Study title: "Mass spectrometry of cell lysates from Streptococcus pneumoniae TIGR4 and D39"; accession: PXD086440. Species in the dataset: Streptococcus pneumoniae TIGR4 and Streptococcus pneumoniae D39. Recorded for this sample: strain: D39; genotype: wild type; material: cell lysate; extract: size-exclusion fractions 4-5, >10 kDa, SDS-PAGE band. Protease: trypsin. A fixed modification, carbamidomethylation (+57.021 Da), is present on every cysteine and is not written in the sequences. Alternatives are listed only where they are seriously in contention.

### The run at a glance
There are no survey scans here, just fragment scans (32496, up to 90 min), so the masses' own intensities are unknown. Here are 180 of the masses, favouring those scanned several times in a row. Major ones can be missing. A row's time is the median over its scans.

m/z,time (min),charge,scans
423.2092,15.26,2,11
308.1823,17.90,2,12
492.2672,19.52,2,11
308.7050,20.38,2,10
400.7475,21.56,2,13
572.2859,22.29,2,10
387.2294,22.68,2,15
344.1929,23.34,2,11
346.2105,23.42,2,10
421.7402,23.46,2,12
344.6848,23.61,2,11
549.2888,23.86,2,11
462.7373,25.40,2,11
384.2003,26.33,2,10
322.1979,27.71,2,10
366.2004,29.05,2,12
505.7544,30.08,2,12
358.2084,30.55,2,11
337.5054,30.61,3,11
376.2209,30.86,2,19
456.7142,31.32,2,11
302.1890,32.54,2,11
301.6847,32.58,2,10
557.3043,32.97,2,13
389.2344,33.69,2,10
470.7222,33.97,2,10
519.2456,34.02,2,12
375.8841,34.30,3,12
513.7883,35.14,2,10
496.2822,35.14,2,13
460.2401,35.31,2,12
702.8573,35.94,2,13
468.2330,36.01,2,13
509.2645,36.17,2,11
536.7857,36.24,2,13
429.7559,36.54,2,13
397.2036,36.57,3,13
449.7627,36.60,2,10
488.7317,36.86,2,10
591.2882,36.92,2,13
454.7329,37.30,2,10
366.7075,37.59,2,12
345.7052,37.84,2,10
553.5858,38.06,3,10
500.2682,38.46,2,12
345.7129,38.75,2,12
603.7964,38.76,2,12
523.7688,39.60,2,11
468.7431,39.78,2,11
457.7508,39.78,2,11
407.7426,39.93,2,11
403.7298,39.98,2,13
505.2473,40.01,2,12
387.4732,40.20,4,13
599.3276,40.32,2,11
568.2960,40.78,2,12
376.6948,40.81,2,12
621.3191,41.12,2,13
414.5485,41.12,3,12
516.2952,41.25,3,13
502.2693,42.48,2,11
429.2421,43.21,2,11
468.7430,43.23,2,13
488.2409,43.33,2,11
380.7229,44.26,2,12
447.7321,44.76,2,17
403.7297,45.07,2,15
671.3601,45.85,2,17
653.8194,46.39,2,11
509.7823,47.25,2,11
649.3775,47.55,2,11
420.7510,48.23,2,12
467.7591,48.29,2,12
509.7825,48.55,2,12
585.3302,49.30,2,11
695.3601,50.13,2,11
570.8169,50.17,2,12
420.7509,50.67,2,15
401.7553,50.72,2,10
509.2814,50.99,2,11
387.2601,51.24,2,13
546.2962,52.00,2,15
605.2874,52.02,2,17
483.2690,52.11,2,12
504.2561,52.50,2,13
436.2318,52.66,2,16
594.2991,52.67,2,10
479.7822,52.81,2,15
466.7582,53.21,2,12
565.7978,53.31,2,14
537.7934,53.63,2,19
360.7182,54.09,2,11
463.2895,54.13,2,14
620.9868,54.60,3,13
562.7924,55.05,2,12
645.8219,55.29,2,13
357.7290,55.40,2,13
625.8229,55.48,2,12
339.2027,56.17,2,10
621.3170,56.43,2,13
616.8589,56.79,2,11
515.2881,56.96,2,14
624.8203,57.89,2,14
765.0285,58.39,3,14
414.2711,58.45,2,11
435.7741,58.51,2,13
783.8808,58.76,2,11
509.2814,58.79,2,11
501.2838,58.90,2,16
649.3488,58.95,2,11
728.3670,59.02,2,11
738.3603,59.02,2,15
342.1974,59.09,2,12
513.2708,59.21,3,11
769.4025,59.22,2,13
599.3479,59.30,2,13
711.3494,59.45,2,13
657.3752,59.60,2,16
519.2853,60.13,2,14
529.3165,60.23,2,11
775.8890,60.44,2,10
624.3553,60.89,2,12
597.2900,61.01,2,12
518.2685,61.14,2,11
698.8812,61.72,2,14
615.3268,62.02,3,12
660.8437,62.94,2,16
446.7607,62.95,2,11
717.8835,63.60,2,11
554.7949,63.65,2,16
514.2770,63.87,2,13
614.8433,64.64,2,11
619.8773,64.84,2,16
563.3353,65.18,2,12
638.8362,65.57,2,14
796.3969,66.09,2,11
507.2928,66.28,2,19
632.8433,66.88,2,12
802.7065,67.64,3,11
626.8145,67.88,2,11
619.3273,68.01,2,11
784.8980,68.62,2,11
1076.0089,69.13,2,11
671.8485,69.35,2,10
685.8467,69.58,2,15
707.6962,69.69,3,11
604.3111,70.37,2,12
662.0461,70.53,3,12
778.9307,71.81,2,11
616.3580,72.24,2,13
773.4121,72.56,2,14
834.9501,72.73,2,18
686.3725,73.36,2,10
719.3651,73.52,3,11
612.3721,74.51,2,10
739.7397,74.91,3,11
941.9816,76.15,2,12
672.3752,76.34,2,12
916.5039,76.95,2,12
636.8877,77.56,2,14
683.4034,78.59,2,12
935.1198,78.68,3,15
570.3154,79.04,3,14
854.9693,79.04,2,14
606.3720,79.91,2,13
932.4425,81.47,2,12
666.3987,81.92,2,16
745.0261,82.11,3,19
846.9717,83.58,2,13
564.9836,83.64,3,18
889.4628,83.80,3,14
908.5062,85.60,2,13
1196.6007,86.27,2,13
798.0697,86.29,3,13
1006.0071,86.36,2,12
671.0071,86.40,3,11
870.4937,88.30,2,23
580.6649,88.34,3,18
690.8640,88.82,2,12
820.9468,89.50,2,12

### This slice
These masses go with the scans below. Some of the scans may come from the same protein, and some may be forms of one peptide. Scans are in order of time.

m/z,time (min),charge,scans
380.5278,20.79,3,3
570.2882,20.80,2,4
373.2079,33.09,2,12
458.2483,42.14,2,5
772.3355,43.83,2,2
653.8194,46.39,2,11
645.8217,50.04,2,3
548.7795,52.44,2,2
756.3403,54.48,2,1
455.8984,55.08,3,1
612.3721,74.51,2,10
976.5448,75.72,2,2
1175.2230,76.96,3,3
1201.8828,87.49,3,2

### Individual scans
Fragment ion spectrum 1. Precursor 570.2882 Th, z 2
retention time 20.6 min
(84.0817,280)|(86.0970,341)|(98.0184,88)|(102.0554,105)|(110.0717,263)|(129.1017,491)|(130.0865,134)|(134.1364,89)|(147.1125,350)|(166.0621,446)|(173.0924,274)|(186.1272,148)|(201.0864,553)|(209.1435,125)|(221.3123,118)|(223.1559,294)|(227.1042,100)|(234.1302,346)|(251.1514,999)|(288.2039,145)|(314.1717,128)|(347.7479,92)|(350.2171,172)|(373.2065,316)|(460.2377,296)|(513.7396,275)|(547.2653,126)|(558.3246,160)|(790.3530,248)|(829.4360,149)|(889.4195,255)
Assigned peaks:
147.1125 y1 +K
460.2377 y4 +PES
547.2653 y5 +S
790.3530 y7 +EN
889.4195 y8 +V
513.7396 y9 2+ +H
251.1514 b2 +LH
350.2171 b3 +V
129.1017 y1-H2O
130.0865 y1-NH3
223.1559 a2
84.0817 immonium K-NH3
86.0970 immonium L/I
102.0554 immonium E
110.0717 immonium H
Best candidate: LHVENSPESK (99%)

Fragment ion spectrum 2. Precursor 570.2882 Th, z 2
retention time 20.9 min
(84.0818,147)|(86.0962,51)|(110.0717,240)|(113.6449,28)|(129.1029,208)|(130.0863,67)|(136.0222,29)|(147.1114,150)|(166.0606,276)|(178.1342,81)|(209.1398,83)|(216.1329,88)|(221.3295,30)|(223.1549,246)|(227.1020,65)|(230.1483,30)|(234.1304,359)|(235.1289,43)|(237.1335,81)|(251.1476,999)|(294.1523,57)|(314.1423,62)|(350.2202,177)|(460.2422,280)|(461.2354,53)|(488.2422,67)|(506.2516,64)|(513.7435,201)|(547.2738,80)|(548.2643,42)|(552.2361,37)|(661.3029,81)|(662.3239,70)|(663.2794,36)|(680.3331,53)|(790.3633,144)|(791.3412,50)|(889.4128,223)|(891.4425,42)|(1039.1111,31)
Same precursor as scan 1 and at about the same time. The peaks in common include that scan's b2, b3, y1, y4, y5, y7, y8 and y9 2+.
Assigned peaks:
147.1114 y1 +K
460.2422 y4 +PES
547.2738 y5 +S
661.3029 y6 +N
790.3633 y7 +E
889.4128 y8 +V
513.7435 y9 2+ +H
251.1476 b2 +LH
350.2202 b3 +V
680.3331 b6 +ENS
129.1029 y1-H2O
130.0863 y1-NH3
216.1329 y2-H2O
662.3239 b6-H2O
223.1549 a2
209.1398 int(HV-CO)
227.1020 int(PE)
237.1335 int(HV)
84.0818 immonium K-NH3
86.0962 immonium L/I
110.0717 immonium H
Best candidate: LHVENSPESK (99%)

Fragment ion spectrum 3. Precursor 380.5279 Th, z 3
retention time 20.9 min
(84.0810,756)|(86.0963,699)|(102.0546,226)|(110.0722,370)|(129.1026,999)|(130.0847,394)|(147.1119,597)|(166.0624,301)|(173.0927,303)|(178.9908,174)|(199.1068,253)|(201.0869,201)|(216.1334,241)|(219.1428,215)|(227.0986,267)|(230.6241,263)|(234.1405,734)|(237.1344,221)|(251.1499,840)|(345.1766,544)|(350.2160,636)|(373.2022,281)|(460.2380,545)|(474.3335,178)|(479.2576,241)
Same neutral mass as scan 1, in a different charge state and at about the same time. The peaks in common include that scan's b2, b3, y1 and y4.
Assigned peaks:
147.1119 y1 +K
234.1405 y2 +S
460.2380 y4 +PE
230.6241 y4 2+
251.1499 b2 +LH
350.2160 b3 +V
479.2576 b4 +E
129.1026 y1-H2O
130.0847 y1-NH3
216.1334 y2-H2O
345.1766 y3-H2O
173.0927 y3-H2O 2+
237.1344 int(HV)
84.0810 immonium K-NH3
86.0963 immonium L/I
102.0546 immonium E
110.0722 immonium H
Best candidate: LHVENSPESK (99%)

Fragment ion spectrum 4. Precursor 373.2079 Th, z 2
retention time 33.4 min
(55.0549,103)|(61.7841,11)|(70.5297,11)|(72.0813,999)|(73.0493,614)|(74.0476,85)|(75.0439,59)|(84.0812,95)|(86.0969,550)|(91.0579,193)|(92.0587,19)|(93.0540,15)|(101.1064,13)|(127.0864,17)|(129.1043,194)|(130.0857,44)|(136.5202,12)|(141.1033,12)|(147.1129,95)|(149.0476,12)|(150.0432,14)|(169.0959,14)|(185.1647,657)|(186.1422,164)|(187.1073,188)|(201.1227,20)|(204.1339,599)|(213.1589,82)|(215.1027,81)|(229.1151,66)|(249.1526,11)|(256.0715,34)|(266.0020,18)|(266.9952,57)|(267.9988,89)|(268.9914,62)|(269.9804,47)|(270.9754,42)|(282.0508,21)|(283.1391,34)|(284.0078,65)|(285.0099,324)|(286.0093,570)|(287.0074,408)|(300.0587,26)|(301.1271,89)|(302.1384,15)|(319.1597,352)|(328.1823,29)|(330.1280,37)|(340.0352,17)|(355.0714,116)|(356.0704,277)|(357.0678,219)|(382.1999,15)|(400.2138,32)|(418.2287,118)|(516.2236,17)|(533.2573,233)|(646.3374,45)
Assigned peaks:
147.1129 y1 +K
204.1339 y2 +G
319.1597 y3 +D
418.2287 y4 +V
533.2573 y5 +D
646.3374 y6 +L
213.1589 b2 +VL
328.1823 b3 +D
130.0857 y1-NH3
187.1073 y2-NH3
302.1384 y3-NH3
400.2138 y4-H2O
516.2236 y5-NH3
185.1647 a2
215.1027 int(DV)
330.1280 int(DVD)
72.0813 immonium V
84.0812 immonium K-NH3
86.0969 immonium L/I
101.1064 immonium K
Best candidate: VLDVDGK (99%)

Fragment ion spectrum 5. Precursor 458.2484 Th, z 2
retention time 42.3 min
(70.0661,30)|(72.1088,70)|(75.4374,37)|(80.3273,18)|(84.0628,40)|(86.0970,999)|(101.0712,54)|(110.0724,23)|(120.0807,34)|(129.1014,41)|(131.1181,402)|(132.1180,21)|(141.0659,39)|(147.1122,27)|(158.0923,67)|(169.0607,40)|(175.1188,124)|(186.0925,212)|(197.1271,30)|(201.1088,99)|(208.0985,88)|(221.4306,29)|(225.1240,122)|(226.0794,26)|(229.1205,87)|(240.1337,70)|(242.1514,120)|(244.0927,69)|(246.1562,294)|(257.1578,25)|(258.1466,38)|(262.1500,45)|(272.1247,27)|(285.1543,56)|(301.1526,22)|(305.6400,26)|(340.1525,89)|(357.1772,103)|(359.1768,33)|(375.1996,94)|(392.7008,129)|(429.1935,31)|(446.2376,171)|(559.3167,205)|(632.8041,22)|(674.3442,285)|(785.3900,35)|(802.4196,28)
Assigned peaks:
175.1188 y1 +R
246.1562 y2 +A
375.1996 y3 +E
446.2376 y4 +A
559.3167 y5 +L
674.3442 y6 +D
802.4196 y7 +Q
242.1514 b2 +LQ
357.1772 b3 +D
158.0923 y1-NH3
785.3900 y7-NH3
392.7008 y7-H2O 2+
225.1240 b2-NH3
340.1525 b3-NH3
229.1205 int(DL)
244.0927 int(QD)
272.1247 int(AEA)
86.0970 immonium L/I
101.0712 immonium Q
Best candidate: LQDLAEAR (99%)

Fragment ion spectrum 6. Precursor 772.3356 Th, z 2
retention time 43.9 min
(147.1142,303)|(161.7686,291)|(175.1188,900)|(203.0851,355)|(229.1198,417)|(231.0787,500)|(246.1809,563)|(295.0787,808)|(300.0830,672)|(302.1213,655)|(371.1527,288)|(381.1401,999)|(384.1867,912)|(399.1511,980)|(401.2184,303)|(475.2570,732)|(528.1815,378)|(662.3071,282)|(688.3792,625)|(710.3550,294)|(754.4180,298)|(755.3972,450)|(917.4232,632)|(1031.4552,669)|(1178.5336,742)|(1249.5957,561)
Assigned peaks:
175.1188 y1 +R
475.2570 y4 +AQT
688.3792 y6 +NV
1178.5336 y10
1249.5957 y11 +A
295.0787 b2 +M(ox)M(ox)
231.0787 b2-CH4SO
Best candidate: M(ox)M(ox)AFNNDNVAQTR (90%)

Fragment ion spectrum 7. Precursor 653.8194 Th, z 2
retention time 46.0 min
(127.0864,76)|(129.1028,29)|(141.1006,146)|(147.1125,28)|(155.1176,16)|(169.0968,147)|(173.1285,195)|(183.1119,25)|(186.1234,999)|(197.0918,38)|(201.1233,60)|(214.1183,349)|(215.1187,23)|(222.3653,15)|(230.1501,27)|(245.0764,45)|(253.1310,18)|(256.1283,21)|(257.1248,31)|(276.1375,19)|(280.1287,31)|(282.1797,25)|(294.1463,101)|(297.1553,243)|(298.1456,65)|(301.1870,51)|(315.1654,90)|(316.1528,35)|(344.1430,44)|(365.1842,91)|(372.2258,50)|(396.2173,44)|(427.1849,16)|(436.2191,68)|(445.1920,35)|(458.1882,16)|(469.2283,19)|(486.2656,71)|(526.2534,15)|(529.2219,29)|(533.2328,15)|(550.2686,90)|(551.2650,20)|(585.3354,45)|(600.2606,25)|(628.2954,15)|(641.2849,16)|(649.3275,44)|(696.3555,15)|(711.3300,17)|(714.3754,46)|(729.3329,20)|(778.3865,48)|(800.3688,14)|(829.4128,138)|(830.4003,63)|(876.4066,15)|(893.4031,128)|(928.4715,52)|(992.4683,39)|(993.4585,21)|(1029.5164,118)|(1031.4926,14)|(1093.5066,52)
Assigned peaks:
147.1125 y1 +K
294.1463 y2 +M(ox)
365.1842 y3 +A
436.2191 y4 +A
550.2686 y5 +N
649.3275 y6 +V
778.3865 y7 +E
893.4031 y8 +D
992.4683 y9 +V
1093.5066 y10 +T
214.1183 b2 +NV
315.1654 b3 +T
129.1028 y1-H2O
230.1501 y2-CH4SO
276.1375 y2-H2O
301.1870 y3-CH4SO
372.2258 y4-CH4SO
486.2656 y5-CH4SO
533.2328 y5-NH3
585.3354 y6-CH4SO
714.3754 y7-CH4SO
928.4715 y9-CH4SO
1029.5164 y10-CH4SO
197.0918 b2-NH3
297.1553 b3-H2O
298.1456 b3-NH3
396.2173 b4-H2O
641.2849 b6-NH3
186.1234 a2
173.1285 int(VT-CO)
183.1119 int(VT-H2O)
201.1233 int(VT)
245.0764 int(DE)
257.1248 int(NAA)
344.1430 int(VDE)
445.1920 int(TVDE)
458.1882 int(DEVN)
Best candidate: NVTVDEVNAAM(ox)K (99%)

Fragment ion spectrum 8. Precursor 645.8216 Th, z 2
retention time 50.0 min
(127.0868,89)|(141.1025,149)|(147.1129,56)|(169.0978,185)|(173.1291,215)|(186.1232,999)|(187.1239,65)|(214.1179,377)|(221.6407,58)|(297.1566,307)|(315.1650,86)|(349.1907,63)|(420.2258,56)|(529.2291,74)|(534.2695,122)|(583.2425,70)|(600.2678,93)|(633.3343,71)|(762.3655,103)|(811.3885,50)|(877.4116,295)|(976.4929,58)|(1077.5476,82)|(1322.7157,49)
Relative to scan 7, this peptide measures about 16.00 Da lighter. Shared peaks include scan 7's b2, b3 and y1. Shifted by that mass: scan 7's y3 to 349.1907, y4 to 420.2258, y5 to 534.2695, y6 to 633.3343, y8 to 877.4116.
Assigned peaks:
147.1129 y1 +K
349.1907 y3 +AM
420.2258 y4 +A
534.2695 y5 +N
633.3343 y6 +V
877.4116 y8 +DE
214.1179 b2 +NV
315.1650 b3 +T
297.1566 b3-H2O
186.1232 a2
Best candidate: NVTVDEVNAAMK (99%)

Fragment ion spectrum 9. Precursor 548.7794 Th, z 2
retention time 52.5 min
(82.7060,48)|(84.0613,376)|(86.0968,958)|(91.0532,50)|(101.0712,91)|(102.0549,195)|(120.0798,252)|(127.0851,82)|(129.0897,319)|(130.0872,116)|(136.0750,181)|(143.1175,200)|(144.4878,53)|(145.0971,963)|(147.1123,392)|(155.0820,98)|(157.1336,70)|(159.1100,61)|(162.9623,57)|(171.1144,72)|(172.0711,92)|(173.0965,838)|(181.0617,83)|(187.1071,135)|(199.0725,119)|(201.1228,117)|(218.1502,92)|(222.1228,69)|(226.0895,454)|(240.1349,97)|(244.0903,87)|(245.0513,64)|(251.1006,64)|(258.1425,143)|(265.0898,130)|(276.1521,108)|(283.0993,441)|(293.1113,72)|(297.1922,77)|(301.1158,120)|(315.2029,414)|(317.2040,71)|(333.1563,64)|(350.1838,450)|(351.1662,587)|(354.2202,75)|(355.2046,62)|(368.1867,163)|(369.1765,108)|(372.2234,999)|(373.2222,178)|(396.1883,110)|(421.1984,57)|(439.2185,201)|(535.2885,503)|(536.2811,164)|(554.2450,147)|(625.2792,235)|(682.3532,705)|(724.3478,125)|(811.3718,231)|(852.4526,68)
Assigned peaks:
147.1123 y1 +K
276.1521 y2 +E
439.2185 y3 +Y
554.2450 y4 +D
625.2792 y5 +A
724.3478 y6 +V
811.3718 y7 +S
130.0872 y1-NH3
258.1425 y2-H2O
155.0820 b2-H2O
355.2046 b4-H2O
145.0971 a2
86.0968 immonium L/I
102.0549 immonium E
136.0750 immonium Y
Best candidate: TALSVADYEK (99%)
Probably mixed in: ENGIFYGPAK [z=2] - y2 218.1502, b2 244.0903, y3 315.2029, y4 372.2234, y5 535.2885, y6 682.3532, y8 852.4526

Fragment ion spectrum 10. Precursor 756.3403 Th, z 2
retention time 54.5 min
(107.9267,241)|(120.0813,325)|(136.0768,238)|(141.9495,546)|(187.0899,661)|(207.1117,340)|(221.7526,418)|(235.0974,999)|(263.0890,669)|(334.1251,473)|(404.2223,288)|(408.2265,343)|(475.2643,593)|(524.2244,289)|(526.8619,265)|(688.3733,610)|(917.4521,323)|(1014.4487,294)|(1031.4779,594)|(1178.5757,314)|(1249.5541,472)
Compared with scan 6, this peptide measures about 31.99 Da lighter. Shared peaks include that scan's y4 and y6. Shifted by that mass: scan 6's b2 to 263.0890.
Assigned peaks:
404.2223 y3 +QTR
475.2643 y4 +A
688.3733 y6 +NV
917.4521 y8 +ND
1031.4779 y9 +N
1178.5757 y10 +F
263.0890 b2 +MM
334.1251 b3 +A
1014.4487 y9-NH3
235.0974 a2
120.0813 immonium F
Best candidate: MMAFNNDNVAQTR (99%)

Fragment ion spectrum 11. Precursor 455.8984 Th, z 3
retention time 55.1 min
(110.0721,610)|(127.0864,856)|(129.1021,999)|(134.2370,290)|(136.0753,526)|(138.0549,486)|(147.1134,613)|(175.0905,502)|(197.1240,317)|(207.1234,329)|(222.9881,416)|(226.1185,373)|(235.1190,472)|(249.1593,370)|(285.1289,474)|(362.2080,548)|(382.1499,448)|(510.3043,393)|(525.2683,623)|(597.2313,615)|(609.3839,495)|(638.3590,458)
Assigned peaks:
147.1134 y1 +K
362.2080 y3 +SQ
525.2683 y4 +Y
638.3590 y5 +L
285.1289 b2 +HF
129.1021 y1-H2O
382.1499 b3-H2O
597.2313 b5-H2O
110.0721 immonium H
136.0753 immonium Y
Best candidate: HFDQSILYSQK (99%)

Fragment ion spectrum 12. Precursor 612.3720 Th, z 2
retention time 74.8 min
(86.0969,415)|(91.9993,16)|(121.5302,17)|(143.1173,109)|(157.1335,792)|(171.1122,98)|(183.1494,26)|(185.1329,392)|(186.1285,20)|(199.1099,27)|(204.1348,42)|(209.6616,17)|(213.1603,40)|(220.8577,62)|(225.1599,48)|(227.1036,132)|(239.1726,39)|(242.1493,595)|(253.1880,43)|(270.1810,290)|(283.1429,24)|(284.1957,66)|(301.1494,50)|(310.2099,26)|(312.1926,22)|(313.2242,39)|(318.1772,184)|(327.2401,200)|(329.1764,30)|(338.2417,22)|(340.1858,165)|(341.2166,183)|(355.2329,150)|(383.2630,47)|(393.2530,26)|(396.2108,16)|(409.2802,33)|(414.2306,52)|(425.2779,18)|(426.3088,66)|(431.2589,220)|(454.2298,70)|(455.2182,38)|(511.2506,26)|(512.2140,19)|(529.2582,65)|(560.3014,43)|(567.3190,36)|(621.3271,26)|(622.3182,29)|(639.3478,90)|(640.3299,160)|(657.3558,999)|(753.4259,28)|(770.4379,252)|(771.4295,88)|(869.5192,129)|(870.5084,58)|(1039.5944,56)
Assigned peaks:
204.1348 y2 +GK
318.1772 y3 +N
431.2589 y4 +L
560.3014 y5 +E
657.3558 y6 +P
329.1764 y6 2+
770.4379 y7 +I
869.5192 y8 +V
242.1493 b3 +AIG
355.2329 b4 +L
301.1494 y3-NH3
414.2306 y4-NH3
639.3478 y6-H2O
640.3299 y6-NH3
157.1335 a2
327.2401 a4
143.1173 int(IG-CO)
171.1122 int(IG)
213.1603 int(LV)
227.1036 int(PE)
270.1810 int(GLV)
284.1957 int(IGL)
310.2099 int(VIP)
340.1858 int(IPE)
383.2630 int(IGLV)
454.2298 int(PELN)
511.2506 int(PELNG)
86.0969 immonium L/I
Best candidate: AIGLVIPELNGK (99%)

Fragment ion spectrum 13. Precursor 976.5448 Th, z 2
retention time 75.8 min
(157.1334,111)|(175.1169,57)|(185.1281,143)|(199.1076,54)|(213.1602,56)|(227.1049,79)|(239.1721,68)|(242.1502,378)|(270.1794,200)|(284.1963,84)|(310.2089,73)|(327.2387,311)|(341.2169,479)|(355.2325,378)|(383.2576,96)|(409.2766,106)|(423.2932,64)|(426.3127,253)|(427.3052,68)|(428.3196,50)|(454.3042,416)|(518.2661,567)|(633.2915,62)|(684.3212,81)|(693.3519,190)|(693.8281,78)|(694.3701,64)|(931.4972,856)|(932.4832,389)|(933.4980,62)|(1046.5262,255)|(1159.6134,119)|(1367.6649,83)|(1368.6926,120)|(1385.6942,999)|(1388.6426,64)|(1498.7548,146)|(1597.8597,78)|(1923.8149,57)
Compared with scan 12, the neutral mass is about 728.35 Da heavier. Shared peaks include that scan's b3 and b4. Shifted by that mass, divided by the ion's charge: scan 12's y3 to 1046.5262 (y10 here), y4 to 1159.6134 (y11 here), y6 to 1385.6942 (y13 here), y6 2+ to 693.3519 (y13 2+ here), y8 to 1597.8597 (y15 here).
Assigned peaks:
175.1169 y1 +R
518.2661 y5
633.2915 y6 +D
931.4972 y9 +GKL
1046.5262 y10 +N(deam)
1159.6134 y11 +L
1385.6942 y13 +PE
693.3519 y13 2+
1597.8597 y15 +VI
185.1281 b2 +AI
242.1502 b3 +G
355.2325 b4 +L
454.3042 b5 +V
1367.6649 y13-H2O
1368.6926 y13-NH3
157.1334 a2
327.2387 a4
213.1602 int(LV)
270.1794 int(GLV)
284.1963 int(IGL)
423.2932 int(LVIP)
Best candidate: AIGLVIPELN(deam)GKLDGSAQR (95%)

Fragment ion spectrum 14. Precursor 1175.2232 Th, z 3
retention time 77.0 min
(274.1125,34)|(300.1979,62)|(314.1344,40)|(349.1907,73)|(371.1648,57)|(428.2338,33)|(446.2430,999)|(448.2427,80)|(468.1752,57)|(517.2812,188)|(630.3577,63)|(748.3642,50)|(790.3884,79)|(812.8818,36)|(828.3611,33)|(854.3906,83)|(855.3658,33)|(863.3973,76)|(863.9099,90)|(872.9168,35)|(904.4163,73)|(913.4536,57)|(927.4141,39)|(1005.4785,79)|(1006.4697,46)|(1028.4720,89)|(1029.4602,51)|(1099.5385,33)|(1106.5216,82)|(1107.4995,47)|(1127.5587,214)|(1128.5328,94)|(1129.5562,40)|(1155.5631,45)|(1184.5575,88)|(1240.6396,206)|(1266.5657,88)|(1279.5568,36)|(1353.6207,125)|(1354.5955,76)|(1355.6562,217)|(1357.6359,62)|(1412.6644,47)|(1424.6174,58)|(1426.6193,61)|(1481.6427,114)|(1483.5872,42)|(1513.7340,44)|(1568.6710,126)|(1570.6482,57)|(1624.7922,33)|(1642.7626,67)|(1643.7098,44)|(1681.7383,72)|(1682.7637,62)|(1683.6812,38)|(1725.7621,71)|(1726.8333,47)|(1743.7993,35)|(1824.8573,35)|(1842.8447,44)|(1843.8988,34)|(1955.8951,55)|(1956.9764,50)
Assigned peaks:
349.1907 y3 +MAK
446.2430 y4 +P
517.2812 y5 +A
630.3577 y6 +L
790.3884 y7 +C
1005.4785 y9 +TN
1106.5216 y10 +T
1266.5657 y11 +C
1353.6207 y12 +S
1424.6174 y13 +A
1481.6427 y14 +G
1568.6710 y15 +S
1681.7383 y16 +I
913.4536 b8
1028.4720 b9 +D
1127.5587 b10 +V
1240.6396 b11 +L
1355.6562 b12 +D
1412.6644 b13 +G
1513.7340 b14 +T
1642.7626 b15 +E
1743.7993 b16 +T
1129.5562 b22 2+
428.2338 y4-H2O
748.3642 b14-H2O 2+
1624.7922 b15-H2O
812.8818 b15-H2O 2+
863.3973 b16-H2O 2+
863.9099 b16-NH3 2+
1824.8573 b17-H2O
Best candidate: TVVFNTNHDVLDGTETVISGASCTTNCLAPMAK (99%)

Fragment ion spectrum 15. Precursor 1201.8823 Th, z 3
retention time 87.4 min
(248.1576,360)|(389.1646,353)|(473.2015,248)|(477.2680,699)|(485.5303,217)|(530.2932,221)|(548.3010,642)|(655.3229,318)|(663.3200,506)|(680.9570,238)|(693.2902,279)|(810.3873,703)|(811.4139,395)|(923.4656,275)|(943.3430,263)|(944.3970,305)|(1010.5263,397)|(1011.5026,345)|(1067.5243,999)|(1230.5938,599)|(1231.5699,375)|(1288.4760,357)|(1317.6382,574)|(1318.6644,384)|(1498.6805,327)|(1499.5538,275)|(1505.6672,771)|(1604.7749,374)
Assigned peaks:
248.1576 y2 +TK
477.2680 y4 +TQ
548.3010 y5 +A
663.3200 y6 +D
810.3873 y7 +F
923.4656 y8 +L
1010.5263 y9 +S
1067.5243 y10 +G
1230.5938 y11 +Y
1317.6382 y12 +S
1505.6672 y14 +GM
1604.7749 y15 +V
473.2015 b5
1288.4760 b12
530.2932 y5-H2O
389.1646 int(VSSD)
Best candidate: AASNESYGYTEDPIVSSDIVGMSYGSLFDATQTK (90%)

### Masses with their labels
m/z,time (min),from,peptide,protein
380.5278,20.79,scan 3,LHVENSPESK,mvaS
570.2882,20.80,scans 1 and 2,LHVENSPESK,mvaS
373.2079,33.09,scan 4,VLDVDGK,gap
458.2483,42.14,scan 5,LQDLAEAR,mvaS
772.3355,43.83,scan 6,M(ox)M(ox)AFNNDNVAQTR,mvaS
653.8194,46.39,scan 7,NVTVDEVNAAM(ox)K,gap
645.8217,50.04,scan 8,NVTVDEVNAAMK,gap
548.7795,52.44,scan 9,TALSVADYEK,mvaS
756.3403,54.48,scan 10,MMAFNNDNVAQTR,mvaS
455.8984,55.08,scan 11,HFDQSILYSQK,mvaS
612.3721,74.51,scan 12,AIGLVIPELNGK,gap
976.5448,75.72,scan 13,AIGLVIPELN(deam)GKLDGSAQR,gap
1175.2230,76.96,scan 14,TVVFNTNHDVLDGTETVISGASCTTNCLAPMAK,gap
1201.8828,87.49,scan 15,AASNESYGYTEDPIVSSDIVGMSYGSLFDATQTK,gap

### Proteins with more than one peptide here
- Scans 1, 2, 3, 5, 6, 9, 10 and 11: 5 peptides of Hydroxymethylglutaryl-CoA synthase (mvaS, A0A0H2ZLW5). These scans cover residues 27-34, 131-140, 176-188, 271-281 and 348-357 of its 398 residues.
- Scans 4, 7, 8, 12, 13, 14 and 15: 6 peptides of Glyceraldehyde-3-phosphate dehydrogenase (gap, A0A0H2ZNS0). These scans cover residues 129-161, 216-234 and 252-304 of its 335 residues.